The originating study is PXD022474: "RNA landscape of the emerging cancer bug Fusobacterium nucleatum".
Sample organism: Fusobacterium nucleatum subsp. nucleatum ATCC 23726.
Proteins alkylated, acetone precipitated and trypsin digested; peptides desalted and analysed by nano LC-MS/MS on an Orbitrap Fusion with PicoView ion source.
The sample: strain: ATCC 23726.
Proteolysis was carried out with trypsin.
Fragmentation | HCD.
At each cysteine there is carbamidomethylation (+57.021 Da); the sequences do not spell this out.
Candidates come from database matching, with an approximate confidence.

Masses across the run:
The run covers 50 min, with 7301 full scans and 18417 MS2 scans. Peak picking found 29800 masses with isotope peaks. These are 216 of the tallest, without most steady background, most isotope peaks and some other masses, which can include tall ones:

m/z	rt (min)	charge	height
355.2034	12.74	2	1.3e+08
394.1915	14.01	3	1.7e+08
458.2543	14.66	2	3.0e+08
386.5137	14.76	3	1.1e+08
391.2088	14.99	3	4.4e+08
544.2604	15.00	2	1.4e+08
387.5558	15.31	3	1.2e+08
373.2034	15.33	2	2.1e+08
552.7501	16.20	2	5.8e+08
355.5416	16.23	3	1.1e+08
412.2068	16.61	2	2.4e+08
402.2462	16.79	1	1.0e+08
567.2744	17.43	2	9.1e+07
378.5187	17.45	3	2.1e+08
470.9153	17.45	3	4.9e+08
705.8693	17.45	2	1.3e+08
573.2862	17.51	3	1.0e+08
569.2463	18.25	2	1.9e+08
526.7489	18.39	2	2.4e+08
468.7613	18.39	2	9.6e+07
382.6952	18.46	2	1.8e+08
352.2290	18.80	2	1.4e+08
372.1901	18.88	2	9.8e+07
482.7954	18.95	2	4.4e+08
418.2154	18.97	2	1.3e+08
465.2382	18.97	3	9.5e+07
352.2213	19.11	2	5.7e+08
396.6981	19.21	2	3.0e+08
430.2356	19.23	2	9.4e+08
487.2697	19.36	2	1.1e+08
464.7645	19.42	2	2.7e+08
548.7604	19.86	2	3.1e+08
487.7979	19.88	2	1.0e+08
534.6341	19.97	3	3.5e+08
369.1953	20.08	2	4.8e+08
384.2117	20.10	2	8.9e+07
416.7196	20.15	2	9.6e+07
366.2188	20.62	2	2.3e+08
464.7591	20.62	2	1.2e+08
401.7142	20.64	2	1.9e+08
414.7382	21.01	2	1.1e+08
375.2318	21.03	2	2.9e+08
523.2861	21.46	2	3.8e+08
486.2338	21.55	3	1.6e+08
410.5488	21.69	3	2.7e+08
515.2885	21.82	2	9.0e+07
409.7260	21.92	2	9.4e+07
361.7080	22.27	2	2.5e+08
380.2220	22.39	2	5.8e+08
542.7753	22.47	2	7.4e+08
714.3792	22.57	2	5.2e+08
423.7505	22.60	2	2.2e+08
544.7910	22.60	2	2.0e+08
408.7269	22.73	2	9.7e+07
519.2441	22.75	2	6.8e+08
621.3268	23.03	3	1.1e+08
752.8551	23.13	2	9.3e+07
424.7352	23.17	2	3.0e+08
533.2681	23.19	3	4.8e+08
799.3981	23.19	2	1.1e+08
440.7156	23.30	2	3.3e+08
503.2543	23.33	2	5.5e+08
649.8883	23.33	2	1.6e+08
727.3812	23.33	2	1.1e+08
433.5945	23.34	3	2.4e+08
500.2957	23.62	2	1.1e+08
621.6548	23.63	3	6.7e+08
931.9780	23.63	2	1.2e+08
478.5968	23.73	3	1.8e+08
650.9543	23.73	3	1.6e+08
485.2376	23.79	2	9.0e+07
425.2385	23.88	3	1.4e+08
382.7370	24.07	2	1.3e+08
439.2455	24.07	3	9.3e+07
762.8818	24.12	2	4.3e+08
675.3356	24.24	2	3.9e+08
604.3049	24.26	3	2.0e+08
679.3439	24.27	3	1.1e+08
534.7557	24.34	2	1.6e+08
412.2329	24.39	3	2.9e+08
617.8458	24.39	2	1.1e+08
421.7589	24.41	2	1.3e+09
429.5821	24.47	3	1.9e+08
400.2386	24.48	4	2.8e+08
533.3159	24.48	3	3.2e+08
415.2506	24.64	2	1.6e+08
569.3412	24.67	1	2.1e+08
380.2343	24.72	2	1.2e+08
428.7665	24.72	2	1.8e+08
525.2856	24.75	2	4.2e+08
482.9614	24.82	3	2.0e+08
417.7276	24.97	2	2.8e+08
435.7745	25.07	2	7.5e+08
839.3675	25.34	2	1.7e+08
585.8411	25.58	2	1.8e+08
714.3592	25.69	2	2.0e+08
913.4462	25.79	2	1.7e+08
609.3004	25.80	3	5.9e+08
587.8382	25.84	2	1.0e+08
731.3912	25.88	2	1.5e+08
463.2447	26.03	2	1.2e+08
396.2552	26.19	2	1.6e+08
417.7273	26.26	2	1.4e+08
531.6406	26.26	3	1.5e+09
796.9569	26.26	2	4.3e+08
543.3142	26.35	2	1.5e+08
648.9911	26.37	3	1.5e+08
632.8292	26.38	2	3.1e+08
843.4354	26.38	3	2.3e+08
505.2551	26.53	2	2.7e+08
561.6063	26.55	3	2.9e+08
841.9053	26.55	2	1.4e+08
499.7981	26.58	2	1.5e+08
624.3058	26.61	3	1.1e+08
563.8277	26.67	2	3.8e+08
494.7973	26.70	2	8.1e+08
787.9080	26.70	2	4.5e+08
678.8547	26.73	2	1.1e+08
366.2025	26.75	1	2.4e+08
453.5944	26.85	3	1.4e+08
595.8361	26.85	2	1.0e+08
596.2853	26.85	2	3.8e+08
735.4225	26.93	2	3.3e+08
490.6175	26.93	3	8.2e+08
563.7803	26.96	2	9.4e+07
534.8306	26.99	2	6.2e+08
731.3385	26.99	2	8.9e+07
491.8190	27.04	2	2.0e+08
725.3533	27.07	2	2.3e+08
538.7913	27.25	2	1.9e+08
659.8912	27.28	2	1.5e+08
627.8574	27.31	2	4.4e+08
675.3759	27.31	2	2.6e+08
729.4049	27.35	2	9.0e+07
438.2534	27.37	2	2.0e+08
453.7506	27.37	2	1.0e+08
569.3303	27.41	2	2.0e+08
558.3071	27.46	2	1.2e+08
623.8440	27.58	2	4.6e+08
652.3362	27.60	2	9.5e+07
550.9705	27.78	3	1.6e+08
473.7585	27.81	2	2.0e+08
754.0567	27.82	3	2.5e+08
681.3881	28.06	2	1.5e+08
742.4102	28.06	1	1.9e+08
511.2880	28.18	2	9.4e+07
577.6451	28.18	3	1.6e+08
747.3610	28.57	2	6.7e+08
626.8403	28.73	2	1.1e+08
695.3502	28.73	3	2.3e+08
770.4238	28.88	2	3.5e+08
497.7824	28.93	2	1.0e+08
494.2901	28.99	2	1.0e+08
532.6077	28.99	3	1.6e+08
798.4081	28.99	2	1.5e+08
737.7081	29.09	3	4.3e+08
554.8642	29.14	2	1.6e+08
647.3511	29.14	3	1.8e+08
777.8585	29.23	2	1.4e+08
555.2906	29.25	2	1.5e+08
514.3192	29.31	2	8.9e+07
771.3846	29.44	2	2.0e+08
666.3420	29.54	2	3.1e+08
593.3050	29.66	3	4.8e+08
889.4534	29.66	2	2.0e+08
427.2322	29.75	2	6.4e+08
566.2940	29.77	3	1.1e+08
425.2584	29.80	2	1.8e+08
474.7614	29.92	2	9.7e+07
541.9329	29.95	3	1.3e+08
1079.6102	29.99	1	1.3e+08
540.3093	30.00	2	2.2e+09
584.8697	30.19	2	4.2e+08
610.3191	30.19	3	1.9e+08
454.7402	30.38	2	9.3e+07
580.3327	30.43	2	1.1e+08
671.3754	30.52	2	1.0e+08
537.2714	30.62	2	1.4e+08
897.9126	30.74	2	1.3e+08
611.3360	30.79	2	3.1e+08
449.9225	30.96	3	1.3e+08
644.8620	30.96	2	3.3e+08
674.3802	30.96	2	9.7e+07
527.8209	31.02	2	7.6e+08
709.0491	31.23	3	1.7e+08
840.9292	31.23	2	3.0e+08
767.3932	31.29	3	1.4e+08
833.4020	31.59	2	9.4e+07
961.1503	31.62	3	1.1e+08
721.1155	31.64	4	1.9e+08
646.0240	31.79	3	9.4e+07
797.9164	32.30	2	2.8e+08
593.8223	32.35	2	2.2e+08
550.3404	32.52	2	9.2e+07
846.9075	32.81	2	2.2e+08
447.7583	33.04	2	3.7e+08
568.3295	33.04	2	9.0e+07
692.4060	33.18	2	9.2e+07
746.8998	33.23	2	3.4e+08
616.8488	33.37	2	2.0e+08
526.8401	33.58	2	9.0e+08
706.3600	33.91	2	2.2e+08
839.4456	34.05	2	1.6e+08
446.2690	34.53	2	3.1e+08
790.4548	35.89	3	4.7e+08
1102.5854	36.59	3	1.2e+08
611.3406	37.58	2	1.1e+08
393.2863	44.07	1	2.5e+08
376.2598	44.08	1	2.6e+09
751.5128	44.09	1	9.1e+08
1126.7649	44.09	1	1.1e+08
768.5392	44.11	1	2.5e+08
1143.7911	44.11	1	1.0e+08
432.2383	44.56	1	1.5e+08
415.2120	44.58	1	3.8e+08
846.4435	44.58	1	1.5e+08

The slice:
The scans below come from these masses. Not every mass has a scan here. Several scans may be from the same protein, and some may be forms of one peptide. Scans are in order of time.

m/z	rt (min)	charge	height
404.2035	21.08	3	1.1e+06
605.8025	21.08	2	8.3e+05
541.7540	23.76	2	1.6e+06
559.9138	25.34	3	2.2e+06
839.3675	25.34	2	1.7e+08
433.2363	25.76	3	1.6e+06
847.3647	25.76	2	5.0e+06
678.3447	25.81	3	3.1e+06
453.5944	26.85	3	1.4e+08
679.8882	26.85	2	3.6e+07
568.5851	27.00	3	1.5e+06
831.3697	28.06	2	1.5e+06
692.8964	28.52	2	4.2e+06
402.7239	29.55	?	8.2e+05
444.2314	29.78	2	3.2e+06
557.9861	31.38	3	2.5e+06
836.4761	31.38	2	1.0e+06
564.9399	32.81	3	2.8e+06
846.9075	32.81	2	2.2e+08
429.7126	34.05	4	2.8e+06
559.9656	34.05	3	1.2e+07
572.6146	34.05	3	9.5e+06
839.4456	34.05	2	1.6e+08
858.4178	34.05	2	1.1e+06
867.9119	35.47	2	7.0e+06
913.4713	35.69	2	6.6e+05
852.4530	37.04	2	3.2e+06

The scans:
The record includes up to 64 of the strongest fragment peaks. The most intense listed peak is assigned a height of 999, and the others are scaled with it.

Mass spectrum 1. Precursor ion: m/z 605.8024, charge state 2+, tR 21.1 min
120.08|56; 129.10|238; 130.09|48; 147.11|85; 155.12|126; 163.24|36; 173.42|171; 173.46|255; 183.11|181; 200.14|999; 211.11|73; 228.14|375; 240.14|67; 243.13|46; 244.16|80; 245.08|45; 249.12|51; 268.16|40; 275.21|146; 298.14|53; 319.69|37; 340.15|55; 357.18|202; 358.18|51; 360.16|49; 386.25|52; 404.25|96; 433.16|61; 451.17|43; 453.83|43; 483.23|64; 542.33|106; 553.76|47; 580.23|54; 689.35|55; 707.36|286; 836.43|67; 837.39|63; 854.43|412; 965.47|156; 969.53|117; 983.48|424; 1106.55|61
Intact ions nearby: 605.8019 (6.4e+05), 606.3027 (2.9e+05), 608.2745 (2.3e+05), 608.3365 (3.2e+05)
Putative IDs: {"NLEFTSDEKK": "99%"}
Assignments: 200.14: a2; 983.48: y8; 854.43: y7; 228.14: b2; 707.36: y6; 129.10: y1-H2O; 357.18: b3; 965.47: y8-H2O; 275.21: y2; 404.25: y3; 147.11: y1; 211.11: b2-NH3; 836.43: y7-H2O; 483.23: y8-H2O(2+); 837.39: y7-NH3; 120.08: F immonium; 689.35: y6-H2O; 340.15: b3-NH3; 386.25: y3-H2O; 249.12: int(FT); 130.09: y1-NH3; 243.13: int(LE); 245.08: int(DE)

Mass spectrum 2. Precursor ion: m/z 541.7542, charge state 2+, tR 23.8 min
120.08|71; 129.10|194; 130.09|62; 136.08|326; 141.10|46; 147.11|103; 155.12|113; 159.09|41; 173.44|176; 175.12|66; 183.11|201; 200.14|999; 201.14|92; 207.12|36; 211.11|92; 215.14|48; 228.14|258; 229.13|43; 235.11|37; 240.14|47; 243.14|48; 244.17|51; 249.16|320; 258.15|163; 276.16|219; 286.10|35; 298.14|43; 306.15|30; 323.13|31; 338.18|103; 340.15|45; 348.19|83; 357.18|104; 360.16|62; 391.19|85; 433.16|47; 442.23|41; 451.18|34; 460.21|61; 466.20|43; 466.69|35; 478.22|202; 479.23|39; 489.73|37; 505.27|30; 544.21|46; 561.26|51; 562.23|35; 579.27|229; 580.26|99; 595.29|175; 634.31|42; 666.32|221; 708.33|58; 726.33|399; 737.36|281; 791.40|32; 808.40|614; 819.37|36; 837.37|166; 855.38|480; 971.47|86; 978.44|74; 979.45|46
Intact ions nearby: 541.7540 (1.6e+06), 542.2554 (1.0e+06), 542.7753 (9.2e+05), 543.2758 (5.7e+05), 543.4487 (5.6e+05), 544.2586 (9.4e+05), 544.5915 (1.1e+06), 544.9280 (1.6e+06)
Relative to scan 1, the neutral mass is about 128.10 Da lighter. The peaks in common include that scan's b2, b3 and y1. Moved by the same mass: that scan's y3 to 276.16 (y2 here), y6 to 579.27 (y5 here), y7 to 726.33 (y6 here), y8 to 855.38 (y7 here).
Putative IDs: {"NLEFTSDEK": "99%"}
Assignments: 200.14: a2; 855.38: y7; 726.33: y6; 228.14: b2; 579.27: y5; 276.16: y2; 478.22: y4; 129.10: y1-H2O; 837.37: y7-H2O; 258.15: y2-H2O; 357.18: b3; 147.11: y1; 211.11: b2-NH3; 391.19: y3; 120.08: F immonium; 130.09: y1-NH3; 460.21: y4-H2O; 708.33: y6-H2O; 561.26: y5-H2O; 243.14: int(LE); 215.14: int(LE-CO); 340.15: b3-NH3

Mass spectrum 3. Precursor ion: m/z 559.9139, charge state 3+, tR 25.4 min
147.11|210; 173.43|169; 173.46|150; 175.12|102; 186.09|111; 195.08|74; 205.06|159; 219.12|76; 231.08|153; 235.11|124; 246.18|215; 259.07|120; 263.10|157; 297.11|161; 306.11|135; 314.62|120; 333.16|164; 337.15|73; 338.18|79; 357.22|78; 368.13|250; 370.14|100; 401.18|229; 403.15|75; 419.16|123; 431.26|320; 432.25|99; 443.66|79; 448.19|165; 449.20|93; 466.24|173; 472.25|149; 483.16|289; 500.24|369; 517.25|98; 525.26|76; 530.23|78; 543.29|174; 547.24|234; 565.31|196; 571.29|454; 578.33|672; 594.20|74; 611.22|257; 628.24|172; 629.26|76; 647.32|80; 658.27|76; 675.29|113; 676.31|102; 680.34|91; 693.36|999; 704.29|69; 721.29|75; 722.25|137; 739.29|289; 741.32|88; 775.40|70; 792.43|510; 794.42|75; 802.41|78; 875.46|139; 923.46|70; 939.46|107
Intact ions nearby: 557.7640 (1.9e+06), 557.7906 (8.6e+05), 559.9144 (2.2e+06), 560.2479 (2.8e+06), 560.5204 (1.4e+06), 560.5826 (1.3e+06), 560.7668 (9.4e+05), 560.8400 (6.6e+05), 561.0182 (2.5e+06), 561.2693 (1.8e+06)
Putative IDs: {"M(ox)GYDQQM(ox)VDFGQVK": "99%"}
Assignments: 693.36: y6; 578.33: y5; 792.43: y7; 431.26: y4; 483.16: b4; 611.22: b5; 368.13: b3; 246.18: y2; 147.11: y1; 448.19: int(DFGQ); 333.16: int(FGQ); 205.06: b2; 263.10: int(DF); 875.46: y8-CH4SO; 722.25: b6-NH3; 235.11: int(DF-CO); 419.16: b4-CH4SO; 186.09: int(GQ); 939.46: y8; 338.18: y6-H2O(2+); 357.22: y3-NH3; 525.26: y9-H2O(2+); 775.40: y7-NH3

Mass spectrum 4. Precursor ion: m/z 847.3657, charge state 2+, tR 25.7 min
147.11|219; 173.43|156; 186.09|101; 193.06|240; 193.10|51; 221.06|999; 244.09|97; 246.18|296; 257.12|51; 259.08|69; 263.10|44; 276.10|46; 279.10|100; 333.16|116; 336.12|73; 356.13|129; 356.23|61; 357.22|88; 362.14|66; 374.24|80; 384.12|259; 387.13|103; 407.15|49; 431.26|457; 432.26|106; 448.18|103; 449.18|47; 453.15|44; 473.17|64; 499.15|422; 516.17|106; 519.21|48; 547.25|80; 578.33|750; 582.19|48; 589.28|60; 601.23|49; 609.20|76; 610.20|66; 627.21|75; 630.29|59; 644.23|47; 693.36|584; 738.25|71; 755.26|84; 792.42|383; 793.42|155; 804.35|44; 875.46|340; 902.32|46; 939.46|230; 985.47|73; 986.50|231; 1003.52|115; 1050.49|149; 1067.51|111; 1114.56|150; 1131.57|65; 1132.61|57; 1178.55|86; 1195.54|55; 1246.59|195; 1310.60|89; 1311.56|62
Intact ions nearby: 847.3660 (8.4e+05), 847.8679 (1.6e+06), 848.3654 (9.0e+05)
Compared with scan 3, this peptide measures about 16.00 Da heavier. Shared peaks include scan 3's y1, y2, y4, y5, y6, y7 and y8. Moved by the same mass: that scan's b2 to 221.06, b3 to 384.12, b4 to 499.15, b5 to 627.21.
Putative IDs: {"M(diox)GYDQQM(ox)VDFGQVK": "90%"}
Assignments: 221.06: b2; 578.33: y5; 693.36: y6; 431.26: y4; 499.15: b4; 792.42: y7; 875.46: y8-CH4SO; 246.18: y2; 384.12: b3; 193.06: a2; 939.46: y8; 147.11: y1; 1050.49: y9-NH3; 356.13: a3; 333.16: int(FGQ); 1003.52: y9-CH4SO; 1067.51: y9; 448.18: int(DFGQ); 186.09: int(GQ); 279.10: int(YD); 244.09: int(DQ); 1310.60: y11; 357.22: y3-NH3; 1178.55: y10-NH3; 755.26: b6; 374.24: y3; 609.20: b5-H2O; 627.21: b5; 336.12: int(GYD); 738.25: b6-NH3; 362.14: int(M(ox)VD); 1131.57: y10-CH4SO; 589.28: y10-H2O(2+); 257.12: int(QQ); 276.10: int(QM(ox)); 263.10: int(DF)

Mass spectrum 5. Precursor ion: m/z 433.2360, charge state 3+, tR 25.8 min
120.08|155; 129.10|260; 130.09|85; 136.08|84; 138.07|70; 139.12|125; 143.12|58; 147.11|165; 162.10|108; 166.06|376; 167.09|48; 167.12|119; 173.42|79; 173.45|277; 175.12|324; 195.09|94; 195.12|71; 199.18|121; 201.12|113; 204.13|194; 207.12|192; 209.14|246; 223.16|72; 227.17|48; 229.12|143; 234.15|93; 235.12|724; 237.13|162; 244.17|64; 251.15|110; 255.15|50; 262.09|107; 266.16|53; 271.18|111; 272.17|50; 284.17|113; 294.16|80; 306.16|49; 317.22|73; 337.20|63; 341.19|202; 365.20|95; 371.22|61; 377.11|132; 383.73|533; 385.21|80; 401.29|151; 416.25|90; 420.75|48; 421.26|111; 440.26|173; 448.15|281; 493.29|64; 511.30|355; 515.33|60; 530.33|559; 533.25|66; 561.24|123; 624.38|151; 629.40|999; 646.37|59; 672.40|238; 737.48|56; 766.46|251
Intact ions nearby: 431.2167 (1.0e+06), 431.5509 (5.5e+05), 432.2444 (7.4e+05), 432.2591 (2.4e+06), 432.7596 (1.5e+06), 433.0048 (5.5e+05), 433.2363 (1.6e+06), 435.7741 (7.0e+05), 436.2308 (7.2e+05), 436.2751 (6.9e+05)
Putative IDs: {"NM(ox)DAIIIAVGHK": "99%"}
Assignments: 511.30: y5; 448.15: b4; 129.10: y1-H2O; 341.19: y3; 440.26: y4; 147.11: y1; 624.38: y6; 377.11: b3; 561.24: b5; 284.17: y2; 262.09: b2; 130.09: y1-NH3; 737.48: y7; 266.16: y2-H2O

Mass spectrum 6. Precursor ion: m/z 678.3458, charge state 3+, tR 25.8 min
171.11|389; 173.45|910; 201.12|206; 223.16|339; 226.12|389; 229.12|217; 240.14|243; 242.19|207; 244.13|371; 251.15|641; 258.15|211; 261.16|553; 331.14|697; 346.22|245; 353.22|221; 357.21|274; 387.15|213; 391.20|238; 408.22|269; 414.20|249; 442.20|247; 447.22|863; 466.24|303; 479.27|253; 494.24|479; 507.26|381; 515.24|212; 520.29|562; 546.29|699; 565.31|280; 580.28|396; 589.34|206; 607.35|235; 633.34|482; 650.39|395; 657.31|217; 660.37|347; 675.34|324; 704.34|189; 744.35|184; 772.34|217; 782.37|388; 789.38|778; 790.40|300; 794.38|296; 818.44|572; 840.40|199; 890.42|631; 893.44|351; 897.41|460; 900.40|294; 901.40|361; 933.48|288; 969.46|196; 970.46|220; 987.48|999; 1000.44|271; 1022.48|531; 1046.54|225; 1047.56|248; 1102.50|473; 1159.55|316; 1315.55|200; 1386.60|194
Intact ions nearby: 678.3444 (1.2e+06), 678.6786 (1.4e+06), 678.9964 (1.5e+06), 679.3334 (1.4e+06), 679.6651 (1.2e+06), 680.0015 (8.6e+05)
Putative IDs: {"IDKYLQGIDPTNEVGNEK": "99%"}
Assignments: 987.48: y9; 447.22: y4; 789.38: y7; 546.29: y5; 890.42: y8; 818.44: b7; 494.24: y9(2+); 1102.50: y10; 675.34: y6; 357.21: b3; 414.20: int(QGID); 1046.54: b9; 970.46: y9-NH3; 229.12: b2; 772.34: y7-NH3; 258.15: y2-H2O; 201.12: a2; 969.46: y9-H2O

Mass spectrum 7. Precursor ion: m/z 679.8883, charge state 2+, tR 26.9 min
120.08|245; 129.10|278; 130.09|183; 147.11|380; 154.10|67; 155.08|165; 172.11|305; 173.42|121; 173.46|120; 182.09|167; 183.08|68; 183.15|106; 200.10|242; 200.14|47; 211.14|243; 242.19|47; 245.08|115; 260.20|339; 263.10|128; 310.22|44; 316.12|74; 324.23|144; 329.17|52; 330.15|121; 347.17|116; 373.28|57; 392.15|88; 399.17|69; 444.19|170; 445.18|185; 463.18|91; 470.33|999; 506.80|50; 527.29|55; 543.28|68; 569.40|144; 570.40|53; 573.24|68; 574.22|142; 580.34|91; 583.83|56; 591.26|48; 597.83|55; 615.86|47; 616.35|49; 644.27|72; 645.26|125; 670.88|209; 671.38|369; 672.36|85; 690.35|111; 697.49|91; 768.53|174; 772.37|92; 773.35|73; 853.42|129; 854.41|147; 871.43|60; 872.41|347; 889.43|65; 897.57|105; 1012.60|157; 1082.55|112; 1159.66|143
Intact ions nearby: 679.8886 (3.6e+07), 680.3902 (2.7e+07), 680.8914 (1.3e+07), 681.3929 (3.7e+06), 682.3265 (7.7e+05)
Putative IDs: {"QAFDEAKVPLIK": "99%"}
Assignments: 470.33: y4; 147.11: y1; 671.38: parent-NH3(2+); 872.41: b8-NH3; 260.20: y2; 172.11: a2; 129.10: y1-H2O; 120.08: F immonium; 211.14: int(PL); 200.10: b2; 670.88: parent-H2O(2+); 445.18: b4-NH3; 130.09: y1-NH3; 768.53: y7; 444.19: b4-H2O; 182.09: b2-H2O; 1012.60: y9; 324.23: int(PLI); 569.40: y5; 1159.66: y10; 574.22: b5-NH3; 263.10: int(FD); 645.26: b6-NH3; 330.15: b3-NH3; 347.17: b3; 245.08: int(DE); 1082.55: b10-NH3; 183.15: int(PL-CO); 897.57: y8; 772.37: b7-H2O; 580.34: y10(2+); 697.49: y6; 463.18: int(AFDE); 392.15: int(FDE); 316.12: int(DEA); 773.35: b7-NH3; 644.27: b6-H2O; 183.08: b2-NH3; 573.24: b5-H2O; 889.43: b8; 871.43: b8-H2O; 373.28: y3; 597.83: b11-H2O(2+); 329.17: b3-H2O; 506.80: y9(2+); 615.86: y11(2+); 242.19: y2-H2O

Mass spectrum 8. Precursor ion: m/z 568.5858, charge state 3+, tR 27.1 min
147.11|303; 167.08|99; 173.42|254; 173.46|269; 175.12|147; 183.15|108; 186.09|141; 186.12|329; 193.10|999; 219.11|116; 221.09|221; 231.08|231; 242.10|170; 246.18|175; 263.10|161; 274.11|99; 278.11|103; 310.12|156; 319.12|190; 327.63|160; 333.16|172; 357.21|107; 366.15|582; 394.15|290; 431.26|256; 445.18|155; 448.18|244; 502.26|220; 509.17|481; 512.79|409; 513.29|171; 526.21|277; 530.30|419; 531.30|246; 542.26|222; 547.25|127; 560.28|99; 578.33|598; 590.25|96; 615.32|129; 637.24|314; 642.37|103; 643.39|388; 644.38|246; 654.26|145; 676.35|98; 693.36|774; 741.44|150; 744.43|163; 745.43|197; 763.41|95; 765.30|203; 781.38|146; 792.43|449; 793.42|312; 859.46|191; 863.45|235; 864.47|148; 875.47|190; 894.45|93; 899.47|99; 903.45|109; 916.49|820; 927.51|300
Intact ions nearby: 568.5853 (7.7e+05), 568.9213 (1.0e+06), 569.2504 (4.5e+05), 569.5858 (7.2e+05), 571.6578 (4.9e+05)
Against scan 3, this peptide measures about 26.02 Da heavier. The peaks in common include that scan's y1, y2, y4, y5, y6 and y7. Moved by the same mass: that scan's b2 to 231.08, b3 to 394.15, b4 to 509.17, b5 to 637.24.
Putative IDs: {"(ac)-MGYDQQM(ox)VDFGQVK": "90%"}
Assignments: 693.36: y6; 578.33: y5; 366.15: a3; 509.17: b4; 792.43: y7; 637.24: b5; 147.11: y1; 394.15: b3; 431.26: y4; 231.08: b2; 765.30: b6; 875.47: y8-CH4SO; 246.18: y2; 333.16: int(FGQ); 547.25: parent-CH4SO(3+); 357.21: y3-NH3

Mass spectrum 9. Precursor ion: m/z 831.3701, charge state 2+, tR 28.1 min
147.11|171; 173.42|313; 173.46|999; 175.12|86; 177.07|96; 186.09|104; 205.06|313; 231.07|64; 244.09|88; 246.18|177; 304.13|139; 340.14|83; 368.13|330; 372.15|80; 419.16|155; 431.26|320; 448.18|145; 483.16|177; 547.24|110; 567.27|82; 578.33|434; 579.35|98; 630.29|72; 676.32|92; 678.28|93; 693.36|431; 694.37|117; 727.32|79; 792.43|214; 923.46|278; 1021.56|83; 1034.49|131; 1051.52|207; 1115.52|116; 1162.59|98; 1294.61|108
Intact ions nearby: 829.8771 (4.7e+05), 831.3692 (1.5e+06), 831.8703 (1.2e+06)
Against scan 3, this peptide measures about 15.99 Da lighter. Recurring here: that scan's b3, b4, y1, y2, y4, y5, y6 and y7. Moved by the same mass: that scan's y8 to 923.46.
Putative IDs: {"M(ox)GYDQQMVDFGQVK": "99%"}
Assignments: 578.33: y5; 693.36: y6; 368.13: b3; 431.26: y4; 205.06: b2; 923.46: y8; 792.43: y7; 1051.52: y9; 246.18: y2; 483.16: b4; 147.11: y1; 448.18: int(DFGQ); 1034.49: y9-NH3; 1294.61: y11; 186.09: int(GQ); 177.07: a2; 244.09: int(DQ); 340.14: a3; 372.15: int(DQQ)

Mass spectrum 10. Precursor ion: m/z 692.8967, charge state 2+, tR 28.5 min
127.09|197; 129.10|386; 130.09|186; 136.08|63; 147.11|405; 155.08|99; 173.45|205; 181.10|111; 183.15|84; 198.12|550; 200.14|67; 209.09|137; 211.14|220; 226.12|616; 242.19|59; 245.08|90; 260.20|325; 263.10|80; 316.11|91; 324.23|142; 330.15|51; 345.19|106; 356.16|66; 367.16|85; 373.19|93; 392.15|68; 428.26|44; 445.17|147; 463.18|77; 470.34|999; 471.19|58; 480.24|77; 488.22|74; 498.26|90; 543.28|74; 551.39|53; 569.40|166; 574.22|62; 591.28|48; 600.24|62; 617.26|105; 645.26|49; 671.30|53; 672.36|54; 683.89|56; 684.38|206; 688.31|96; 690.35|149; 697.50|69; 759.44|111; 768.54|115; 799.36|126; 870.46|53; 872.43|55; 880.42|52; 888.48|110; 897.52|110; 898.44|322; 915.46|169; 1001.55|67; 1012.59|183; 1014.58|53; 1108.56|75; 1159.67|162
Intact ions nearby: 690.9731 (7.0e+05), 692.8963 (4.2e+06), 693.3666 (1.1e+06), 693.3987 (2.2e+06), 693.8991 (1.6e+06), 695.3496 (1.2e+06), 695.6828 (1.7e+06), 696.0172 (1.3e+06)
Against scan 7, this peptide measures about 26.02 Da heavier. Shared peaks include scan 7's y1, y2, y4, y5, y6, y7, y9 and y10. Moved by the same mass: that scan's b2 to 226.12, b3 to 373.19, b8 to 915.46.
Putative IDs: {"(+26)-QAFDEAKVPLIK": "75%", "something unlisted": "25%"}
Assignments: 470.34: y4; 226.12: b2; 198.12: a2; 147.11: y1; 129.10: y1-H2O; 260.20: y2; 898.44: b8-NH3; 211.14: int(PL); 684.38: parent-NH3(2+); 127.09: a1; 130.09: y1-NH3; 1012.59: y9; 915.46: b8; 569.40: y5; 1159.67: y10; 324.23: int(PLI); 209.09: b2-NH3; 799.36: b7-NH3; 768.54: y7; 345.19: a3; 617.26: b5; 155.08: b1; 373.19: b3; 316.11: int(DEA); 245.08: int(DE); 183.15: int(PL-CO); 263.10: int(FD); 463.18: int(AFDE); 1108.56: b10-NH3; 488.22: b4; 697.50: y6; 392.15: int(FDE); 200.14: int(AK); 356.16: b3-NH3; 242.19: y2-H2O; 471.19: b4-NH3; 683.89: parent-H2O(2+)

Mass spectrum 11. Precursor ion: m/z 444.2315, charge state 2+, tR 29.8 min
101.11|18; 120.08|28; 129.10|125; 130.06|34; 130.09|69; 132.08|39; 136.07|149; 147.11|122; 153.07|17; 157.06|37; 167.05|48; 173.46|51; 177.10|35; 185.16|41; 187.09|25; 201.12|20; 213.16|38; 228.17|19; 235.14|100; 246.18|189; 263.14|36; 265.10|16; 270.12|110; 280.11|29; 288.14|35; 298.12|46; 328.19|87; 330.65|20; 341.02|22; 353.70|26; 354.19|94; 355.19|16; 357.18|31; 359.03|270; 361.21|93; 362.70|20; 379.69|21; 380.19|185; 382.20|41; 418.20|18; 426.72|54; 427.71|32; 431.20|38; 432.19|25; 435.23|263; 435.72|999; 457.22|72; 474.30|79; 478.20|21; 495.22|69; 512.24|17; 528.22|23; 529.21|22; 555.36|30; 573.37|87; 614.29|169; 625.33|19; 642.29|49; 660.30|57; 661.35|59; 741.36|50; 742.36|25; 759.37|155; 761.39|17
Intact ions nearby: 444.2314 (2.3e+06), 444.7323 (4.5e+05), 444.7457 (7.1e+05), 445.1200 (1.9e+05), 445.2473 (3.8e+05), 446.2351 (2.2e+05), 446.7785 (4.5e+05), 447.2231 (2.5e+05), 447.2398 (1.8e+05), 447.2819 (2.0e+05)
Putative IDs: {"YVLDLVK plus a calcium ion in place of two protons (+37.947 Da), site not determined": "90%"}
Assignments: 435.72: parent-NH3(2+); 435.23: parent-H2O(2+); 246.18: y2; 136.07: Y immonium; 129.10: y1-H2O; 147.11: y1; 235.14: a2; 354.19: y6-NH3(2+); 130.09: y1-NH3; 495.22: y4-NH3; 741.36: b6; 642.29: b5; 185.16: int(VL-CO); 213.16: int(VL); 263.14: b2; 353.70: y6-H2O(2+); 362.70: y6(2+); 228.17: y2-H2O; 625.33: y5; 101.11: K immonium; 512.24: y4

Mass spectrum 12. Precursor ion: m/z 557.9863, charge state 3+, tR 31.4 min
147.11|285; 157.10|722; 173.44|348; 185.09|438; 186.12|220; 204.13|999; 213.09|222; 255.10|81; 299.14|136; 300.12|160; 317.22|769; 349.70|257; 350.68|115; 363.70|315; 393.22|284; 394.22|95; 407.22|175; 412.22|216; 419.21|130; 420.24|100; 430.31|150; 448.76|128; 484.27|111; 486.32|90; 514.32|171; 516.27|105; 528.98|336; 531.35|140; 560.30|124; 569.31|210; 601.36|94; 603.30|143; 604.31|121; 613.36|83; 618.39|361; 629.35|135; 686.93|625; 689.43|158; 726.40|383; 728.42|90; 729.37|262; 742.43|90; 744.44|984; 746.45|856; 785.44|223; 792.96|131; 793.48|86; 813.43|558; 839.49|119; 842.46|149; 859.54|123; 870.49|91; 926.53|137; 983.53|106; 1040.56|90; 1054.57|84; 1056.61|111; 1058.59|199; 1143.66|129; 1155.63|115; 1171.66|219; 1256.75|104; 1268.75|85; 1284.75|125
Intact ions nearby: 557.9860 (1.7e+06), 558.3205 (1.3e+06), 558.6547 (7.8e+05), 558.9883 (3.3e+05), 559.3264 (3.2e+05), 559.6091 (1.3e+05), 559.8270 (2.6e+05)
Putative IDs: {"SPDFRPLIGASTIIGK": "99%"}
Assignments: 204.13: y2; 744.44: y14(2+); 746.45: y8; 317.22: y3; 157.10: a2; 686.93: y13(2+); 813.43: b7; 185.09: b2; 726.40: b14-NH3(2+); 618.39: y6; 528.98: y15(3+); 147.11: y1; 785.44: a7; 213.09: int(PD); 186.12: y2-H2O; 407.22: b7(2+); 514.32: y5-NH3; 300.12: b3; 689.43: y7; 430.31: y4; 603.30: b5; 531.35: y5; 926.53: b8; 792.96: y15(2+); 419.21: int(DFR); 859.54: y9; 350.68: b6(2+); 983.53: b9; 601.36: y6-NH3; 728.42: y8-H2O; 1054.57: b10

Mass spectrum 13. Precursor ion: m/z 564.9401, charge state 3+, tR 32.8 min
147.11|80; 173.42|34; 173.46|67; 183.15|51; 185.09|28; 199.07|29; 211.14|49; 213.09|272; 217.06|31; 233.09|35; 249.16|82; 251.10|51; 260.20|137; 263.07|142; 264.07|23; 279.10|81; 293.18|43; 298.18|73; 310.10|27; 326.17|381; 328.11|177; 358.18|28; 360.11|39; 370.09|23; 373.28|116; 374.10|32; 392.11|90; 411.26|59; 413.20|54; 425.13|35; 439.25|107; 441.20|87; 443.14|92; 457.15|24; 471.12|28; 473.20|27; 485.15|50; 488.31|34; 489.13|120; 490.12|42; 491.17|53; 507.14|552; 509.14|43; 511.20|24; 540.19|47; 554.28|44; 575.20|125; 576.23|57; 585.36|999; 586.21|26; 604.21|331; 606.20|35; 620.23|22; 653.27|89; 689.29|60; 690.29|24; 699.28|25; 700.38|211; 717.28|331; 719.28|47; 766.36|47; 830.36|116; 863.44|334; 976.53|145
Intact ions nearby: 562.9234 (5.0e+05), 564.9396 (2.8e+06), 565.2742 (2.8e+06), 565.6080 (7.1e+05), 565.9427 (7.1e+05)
Putative IDs: {"M(ox)DEDPLLYDPDIIK": "99%"}
Assignments: 585.36: y5; 507.14: b4; 326.17: int(DPL); 863.44: y7; 717.28: b6; 213.09: int(DP); 700.38: y6; 328.11: b3-CH4SO; 976.53: y8; 263.07: b2; 260.20: y2; 489.13: b4-H2O; 373.28: y3; 830.36: b7; 439.25: int(DPLL); 443.14: b4-CH4SO; 392.11: b3; 653.27: b6-CH4SO; 441.20: int(DPDI); 279.10: int(YD); 147.11: y1; 183.15: int(PL-CO); 251.10: int(YD-CO); 211.14: int(PL); 766.36: b7-CH4SO; 540.19: b5-CH4SO; 293.18: y5(2+); 488.31: y4; 374.10: b3-H2O; 199.07: b2-CH4SO; 185.09: int(DP-CO); 457.15: int(DEDP)

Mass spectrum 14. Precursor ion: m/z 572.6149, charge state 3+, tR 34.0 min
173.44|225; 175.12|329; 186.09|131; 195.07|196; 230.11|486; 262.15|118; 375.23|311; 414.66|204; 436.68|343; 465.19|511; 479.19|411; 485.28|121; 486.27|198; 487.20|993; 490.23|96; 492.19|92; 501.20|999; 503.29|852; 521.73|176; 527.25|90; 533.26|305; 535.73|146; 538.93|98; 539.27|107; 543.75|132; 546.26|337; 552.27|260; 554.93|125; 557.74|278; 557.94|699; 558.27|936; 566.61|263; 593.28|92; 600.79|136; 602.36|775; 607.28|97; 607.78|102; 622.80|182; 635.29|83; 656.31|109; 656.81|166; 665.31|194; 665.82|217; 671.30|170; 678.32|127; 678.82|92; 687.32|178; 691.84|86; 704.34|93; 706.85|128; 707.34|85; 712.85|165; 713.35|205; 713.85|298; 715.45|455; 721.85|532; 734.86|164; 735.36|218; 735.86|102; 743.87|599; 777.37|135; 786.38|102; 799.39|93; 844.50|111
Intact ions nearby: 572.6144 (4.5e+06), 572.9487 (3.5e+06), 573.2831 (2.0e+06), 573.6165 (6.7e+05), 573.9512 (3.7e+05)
Putative IDs: {"TQLETFNELVQLSR and a calcium ion in place of two protons (+37.947 Da), position not fixed by the fragments": "90%"}
Assignments: 503.29: y4; 602.36: y5; 743.87: y12(2+); 230.11: b2; 715.45: y6; 175.12: y1; 375.23: y3; 566.61: parent-H2O(3+); 735.36: y12-NH3(2+); 486.27: y4-NH3; 622.80: y10(2+); 687.32: y11(2+); 734.86: y12-H2O(2+); 678.32: y11-H2O(2+); 485.28: y4-H2O; 262.15: y2; 538.93: y13(3+); 490.23: y8-NH3(2+); 799.39: y13-NH3(2+); 678.82: y11-NH3(2+)

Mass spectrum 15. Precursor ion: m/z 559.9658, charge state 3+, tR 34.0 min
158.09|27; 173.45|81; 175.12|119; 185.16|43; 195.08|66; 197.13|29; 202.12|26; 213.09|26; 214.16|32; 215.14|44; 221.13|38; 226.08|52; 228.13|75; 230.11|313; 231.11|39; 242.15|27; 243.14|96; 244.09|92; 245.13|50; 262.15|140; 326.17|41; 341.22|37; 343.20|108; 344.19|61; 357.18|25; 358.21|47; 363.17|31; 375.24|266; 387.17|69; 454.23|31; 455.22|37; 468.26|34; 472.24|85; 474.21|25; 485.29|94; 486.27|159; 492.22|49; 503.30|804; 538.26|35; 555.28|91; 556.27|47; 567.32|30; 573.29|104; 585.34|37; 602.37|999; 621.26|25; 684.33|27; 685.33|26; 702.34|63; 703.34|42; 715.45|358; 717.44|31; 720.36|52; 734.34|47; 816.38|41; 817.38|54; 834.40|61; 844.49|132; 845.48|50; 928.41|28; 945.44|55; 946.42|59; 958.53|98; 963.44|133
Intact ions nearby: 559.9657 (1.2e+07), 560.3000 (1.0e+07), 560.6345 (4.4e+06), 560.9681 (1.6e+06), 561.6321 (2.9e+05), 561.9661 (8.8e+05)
Compared with scan 14, this peptide measures about 37.95 Da lighter. The peaks in common include scan 14's b2, y1, y2, y3, y4, y5 and y6.
Putative IDs: {"TQLETFNELVQLSR": "98%"}
Assignments: 602.37: y5; 503.30: y4; 715.45: y6; 230.11: b2; 375.24: y3; 486.27: y4-NH3; 262.15: y2; 963.44: b8; 844.49: y7; 175.12: y1; 343.20: b3; 573.29: b5; 958.53: y8; 485.29: y4-H2O; 244.09: int(NE); 555.28: b5-H2O; 472.24: b4; 228.13: int(VQ); 702.34: b6-H2O; 834.40: b7; 946.42: b8-NH3; 945.44: b8-H2O; 817.38: b7-NH3; 226.08: int(NE-H2O); 720.36: b6; 245.13: y2-NH3; 358.21: y3-NH3; 703.34: b6-NH3; 326.17: b3-NH3; 816.38: b7-H2O; 585.34: y5-NH3; 455.22: b4-NH3; 341.22: int(LVQ); 214.16: int(QL-CO); 454.23: b4-H2O; 363.17: int(TFN); 242.15: int(QL); 158.09: y1-NH3; 202.12: a2; 213.09: b2-NH3

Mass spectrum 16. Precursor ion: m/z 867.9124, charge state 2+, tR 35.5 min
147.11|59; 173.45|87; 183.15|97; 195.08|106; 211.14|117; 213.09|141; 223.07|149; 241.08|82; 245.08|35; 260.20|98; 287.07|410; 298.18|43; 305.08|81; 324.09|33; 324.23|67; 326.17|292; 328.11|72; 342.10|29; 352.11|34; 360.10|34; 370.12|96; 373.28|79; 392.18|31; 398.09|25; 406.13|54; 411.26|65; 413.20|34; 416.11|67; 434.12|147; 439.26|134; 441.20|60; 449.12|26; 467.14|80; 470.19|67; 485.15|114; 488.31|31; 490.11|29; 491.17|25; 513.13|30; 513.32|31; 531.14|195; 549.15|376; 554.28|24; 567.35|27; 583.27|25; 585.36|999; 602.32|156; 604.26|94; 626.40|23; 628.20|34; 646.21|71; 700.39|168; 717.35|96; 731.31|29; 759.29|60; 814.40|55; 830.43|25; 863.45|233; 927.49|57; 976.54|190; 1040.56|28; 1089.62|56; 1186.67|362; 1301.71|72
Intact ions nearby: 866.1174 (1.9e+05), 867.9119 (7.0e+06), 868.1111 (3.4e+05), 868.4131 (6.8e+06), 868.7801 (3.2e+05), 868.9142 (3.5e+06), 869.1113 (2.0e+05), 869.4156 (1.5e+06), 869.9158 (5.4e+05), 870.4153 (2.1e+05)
Against scan 13, this peptide measures about 42.01 Da heavier. Shared peaks include that scan's y1, y2, y3, y4, y5, y6, y7 and y8. Moved by the same mass: scan 13's b2 to 305.08, b3 to 434.12, b4 to 549.15, b6 to 759.29.
Putative IDs: {"(ac)-M(ox)DEDPLLYDPDIIK": "85%", "something unlisted": "15%"}
Assignments: 585.36: y5; 287.07: b2-H2O; 549.15: b4; 1186.67: y10; 326.17: int(DPL); 863.45: y7; 531.14: b4-H2O; 976.54: y8; 700.39: y6; 602.32: int(PLLYD); 434.12: b3; 213.09: int(DP); 439.26: int(DPLL); 211.14: int(PL); 485.15: b4-CH4SO; 260.20: y2; 183.15: int(PL-CO); 241.08: b2-CH4SO; 305.08: b2; 373.28: y3; 328.11: int(DPD); 1301.71: y11; 646.21: b5; 324.23: int(PLL); 416.11: b3-H2O; 441.20: int(DPDI); 759.29: b6; 147.11: y1; 1089.62: y9; 406.13: a3; 245.08: int(DE); 628.20: b5-H2O; 360.10: int(DED); 392.18: int(LYD); 488.31: y4; 567.35: y5-H2O

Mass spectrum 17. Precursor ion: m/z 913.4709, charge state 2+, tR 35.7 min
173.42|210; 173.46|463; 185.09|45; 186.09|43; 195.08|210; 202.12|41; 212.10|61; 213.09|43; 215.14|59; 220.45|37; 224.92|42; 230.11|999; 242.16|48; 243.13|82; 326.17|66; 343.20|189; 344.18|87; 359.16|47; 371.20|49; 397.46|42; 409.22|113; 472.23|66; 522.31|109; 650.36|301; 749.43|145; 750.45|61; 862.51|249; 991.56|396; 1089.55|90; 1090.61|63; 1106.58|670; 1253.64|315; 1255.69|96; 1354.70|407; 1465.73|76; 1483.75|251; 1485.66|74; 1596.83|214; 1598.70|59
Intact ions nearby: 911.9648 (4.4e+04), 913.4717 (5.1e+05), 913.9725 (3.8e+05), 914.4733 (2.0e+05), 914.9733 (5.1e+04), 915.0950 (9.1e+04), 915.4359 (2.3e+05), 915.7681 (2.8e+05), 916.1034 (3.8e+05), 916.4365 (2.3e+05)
Compared with scan 15, this peptide measures about 148.05 Da heavier. The peaks in common include scan 15's b2, b3 and b4. Moved by the same mass: that scan's y8 to 1106.58 (y9 here).
Putative IDs: {"TQLETFN(deam)ELVQLSRF": "99%"}
Assignments: 230.11: b2; 1106.58: y9; 1354.70: y11; 991.56: y8; 1253.64: y10; 650.36: y5; 1483.75: y12; 862.51: y7; 1596.83: y13; 343.20: b3; 749.43: y6; 409.22: y3; 522.31: y4; 1089.55: y9-NH3; 344.18: int(LET); 243.13: int(LE); 1465.73: y12-H2O; 472.23: b4; 326.17: b3-NH3; 212.10: b2-H2O; 215.14: int(LE-CO); 213.09: b2-NH3; 202.12: a2

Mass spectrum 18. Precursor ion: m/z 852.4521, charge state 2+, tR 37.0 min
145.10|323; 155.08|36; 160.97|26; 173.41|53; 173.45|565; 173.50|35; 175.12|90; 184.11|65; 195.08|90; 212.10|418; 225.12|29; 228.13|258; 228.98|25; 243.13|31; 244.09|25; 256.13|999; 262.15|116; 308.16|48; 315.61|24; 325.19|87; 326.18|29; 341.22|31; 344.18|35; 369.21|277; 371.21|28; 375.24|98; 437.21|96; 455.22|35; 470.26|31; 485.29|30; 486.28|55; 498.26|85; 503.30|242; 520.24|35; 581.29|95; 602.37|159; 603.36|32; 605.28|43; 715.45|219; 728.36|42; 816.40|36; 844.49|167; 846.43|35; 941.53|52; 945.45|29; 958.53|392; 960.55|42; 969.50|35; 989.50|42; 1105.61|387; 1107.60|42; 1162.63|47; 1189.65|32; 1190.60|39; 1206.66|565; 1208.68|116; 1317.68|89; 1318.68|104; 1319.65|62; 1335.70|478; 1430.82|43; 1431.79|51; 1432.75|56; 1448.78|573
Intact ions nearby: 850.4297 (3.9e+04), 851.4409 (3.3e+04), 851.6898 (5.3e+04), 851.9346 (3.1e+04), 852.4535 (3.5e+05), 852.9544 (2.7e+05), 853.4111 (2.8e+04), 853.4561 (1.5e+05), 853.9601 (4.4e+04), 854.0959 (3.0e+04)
Relative to scan 15, this peptide measures about 26.01 Da heavier. Recurring here: that scan's y1, y2, y3, y4, y5, y6, y7 and y8. Moved by the same mass: scan 15's b2 to 256.13, b3 to 369.21, b4 to 498.26.
Putative IDs: {"(+26)-TQLETFNELVQLSR": "80%", "something unlisted": "20%"}
Assignments: 256.13: b2; 1448.78: y12; 1206.66: y10; 1335.70: y11; 958.53: y8; 1105.61: y9; 369.21: b3; 228.13: a2; 503.30: y4; 715.45: y6; 844.49: y7; 602.37: y5; 262.15: y2; 1318.68: y11-NH3; 375.24: y3; 581.29: b5-H2O; 175.12: y1; 1317.68: y11-H2O; 498.26: b4; 486.28: y4-NH3; 728.36: b6-H2O; 344.18: int(LET); 243.13: int(LE); 341.22: a3; 485.29: y4-H2O; 225.12: int(LE-H2O)

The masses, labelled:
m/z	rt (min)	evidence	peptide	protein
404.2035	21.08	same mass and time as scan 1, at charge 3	NLEFTSDEKK	wbtE
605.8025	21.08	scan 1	NLEFTSDEKK	wbtE
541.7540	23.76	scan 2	NLEFTSDEK	wbtE
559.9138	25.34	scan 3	M(ox)GYDQQM(ox)VDFGQVK	hgdB
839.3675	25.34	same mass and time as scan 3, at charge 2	M(ox)GYDQQM(ox)VDFGQVK	hgdB
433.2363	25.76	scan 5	NM(ox)DAIIIAVGHK	wbtE
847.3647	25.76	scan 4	M(diox)GYDQQM(ox)VDFGQVK	hgdB
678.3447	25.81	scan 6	IDKYLQGIDPTNEVGNEK	wbtE
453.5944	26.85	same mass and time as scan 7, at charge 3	QAFDEAKVPLIK	hgdB
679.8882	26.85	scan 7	QAFDEAKVPLIK	hgdB
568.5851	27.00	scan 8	(ac)-MGYDQQM(ox)VDFGQVK	hgdB
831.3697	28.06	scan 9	M(ox)GYDQQMVDFGQVK	hgdB
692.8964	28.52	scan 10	(+26)-QAFDEAKVPLIK (uncertain)	hgdB, if the peptide is right
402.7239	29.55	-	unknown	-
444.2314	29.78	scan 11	YVLDLVK plus a calcium ion in place of two protons (+37.947 Da), site not determined	hgdB
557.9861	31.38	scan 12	SPDFRPLIGASTIIGK	wbtE
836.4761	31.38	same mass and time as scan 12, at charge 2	SPDFRPLIGASTIIGK	wbtE
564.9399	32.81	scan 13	M(ox)DEDPLLYDPDIIK	hgdB
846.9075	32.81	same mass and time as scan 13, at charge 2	M(ox)DEDPLLYDPDIIK	hgdB
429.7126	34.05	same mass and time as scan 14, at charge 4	TQLETFNELVQLSR with a calcium ion in place of two protons (+37.947 Da); the site is not settled	hgdB
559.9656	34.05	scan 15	TQLETFNELVQLSR	hgdB
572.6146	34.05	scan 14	TQLETFNELVQLSR with a calcium ion in place of two protons (+37.947 Da); the site is not settled	hgdB
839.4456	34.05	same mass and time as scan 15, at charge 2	TQLETFNELVQLSR	hgdB
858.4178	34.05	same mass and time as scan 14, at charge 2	TQLETFNELVQLSR plus a calcium ion in place of two protons (+37.947 Da), site not determined	hgdB
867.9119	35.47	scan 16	(ac)-M(ox)DEDPLLYDPDIIK	hgdB
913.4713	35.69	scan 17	TQLETFN(deam)ELVQLSRF	hgdB
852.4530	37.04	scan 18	(+26)-TQLETFNELVQLSR (uncertain)	hgdB, if the peptide is right

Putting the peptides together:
- Scans 1, 2, 5, 6 and 12: 5 peptides of Nucleotide sugar dehydrogenase (wbtE, D5RFH2). These scans cover residues 40-57, 63-72, 92-107 and 377-388 of its 432 residues.
- Scans 3, 4, 7, 8, 9, 11, 13, 14, 15, 16 and 17: 6 peptides of 2-hydroxyglutaryl-CoA dehydratase D-component (hgdB, D5RC19). These scans cover residues 292-305, 309-315 and 342-382 of its 382 residues. Scans 10 and 18 may belong here too.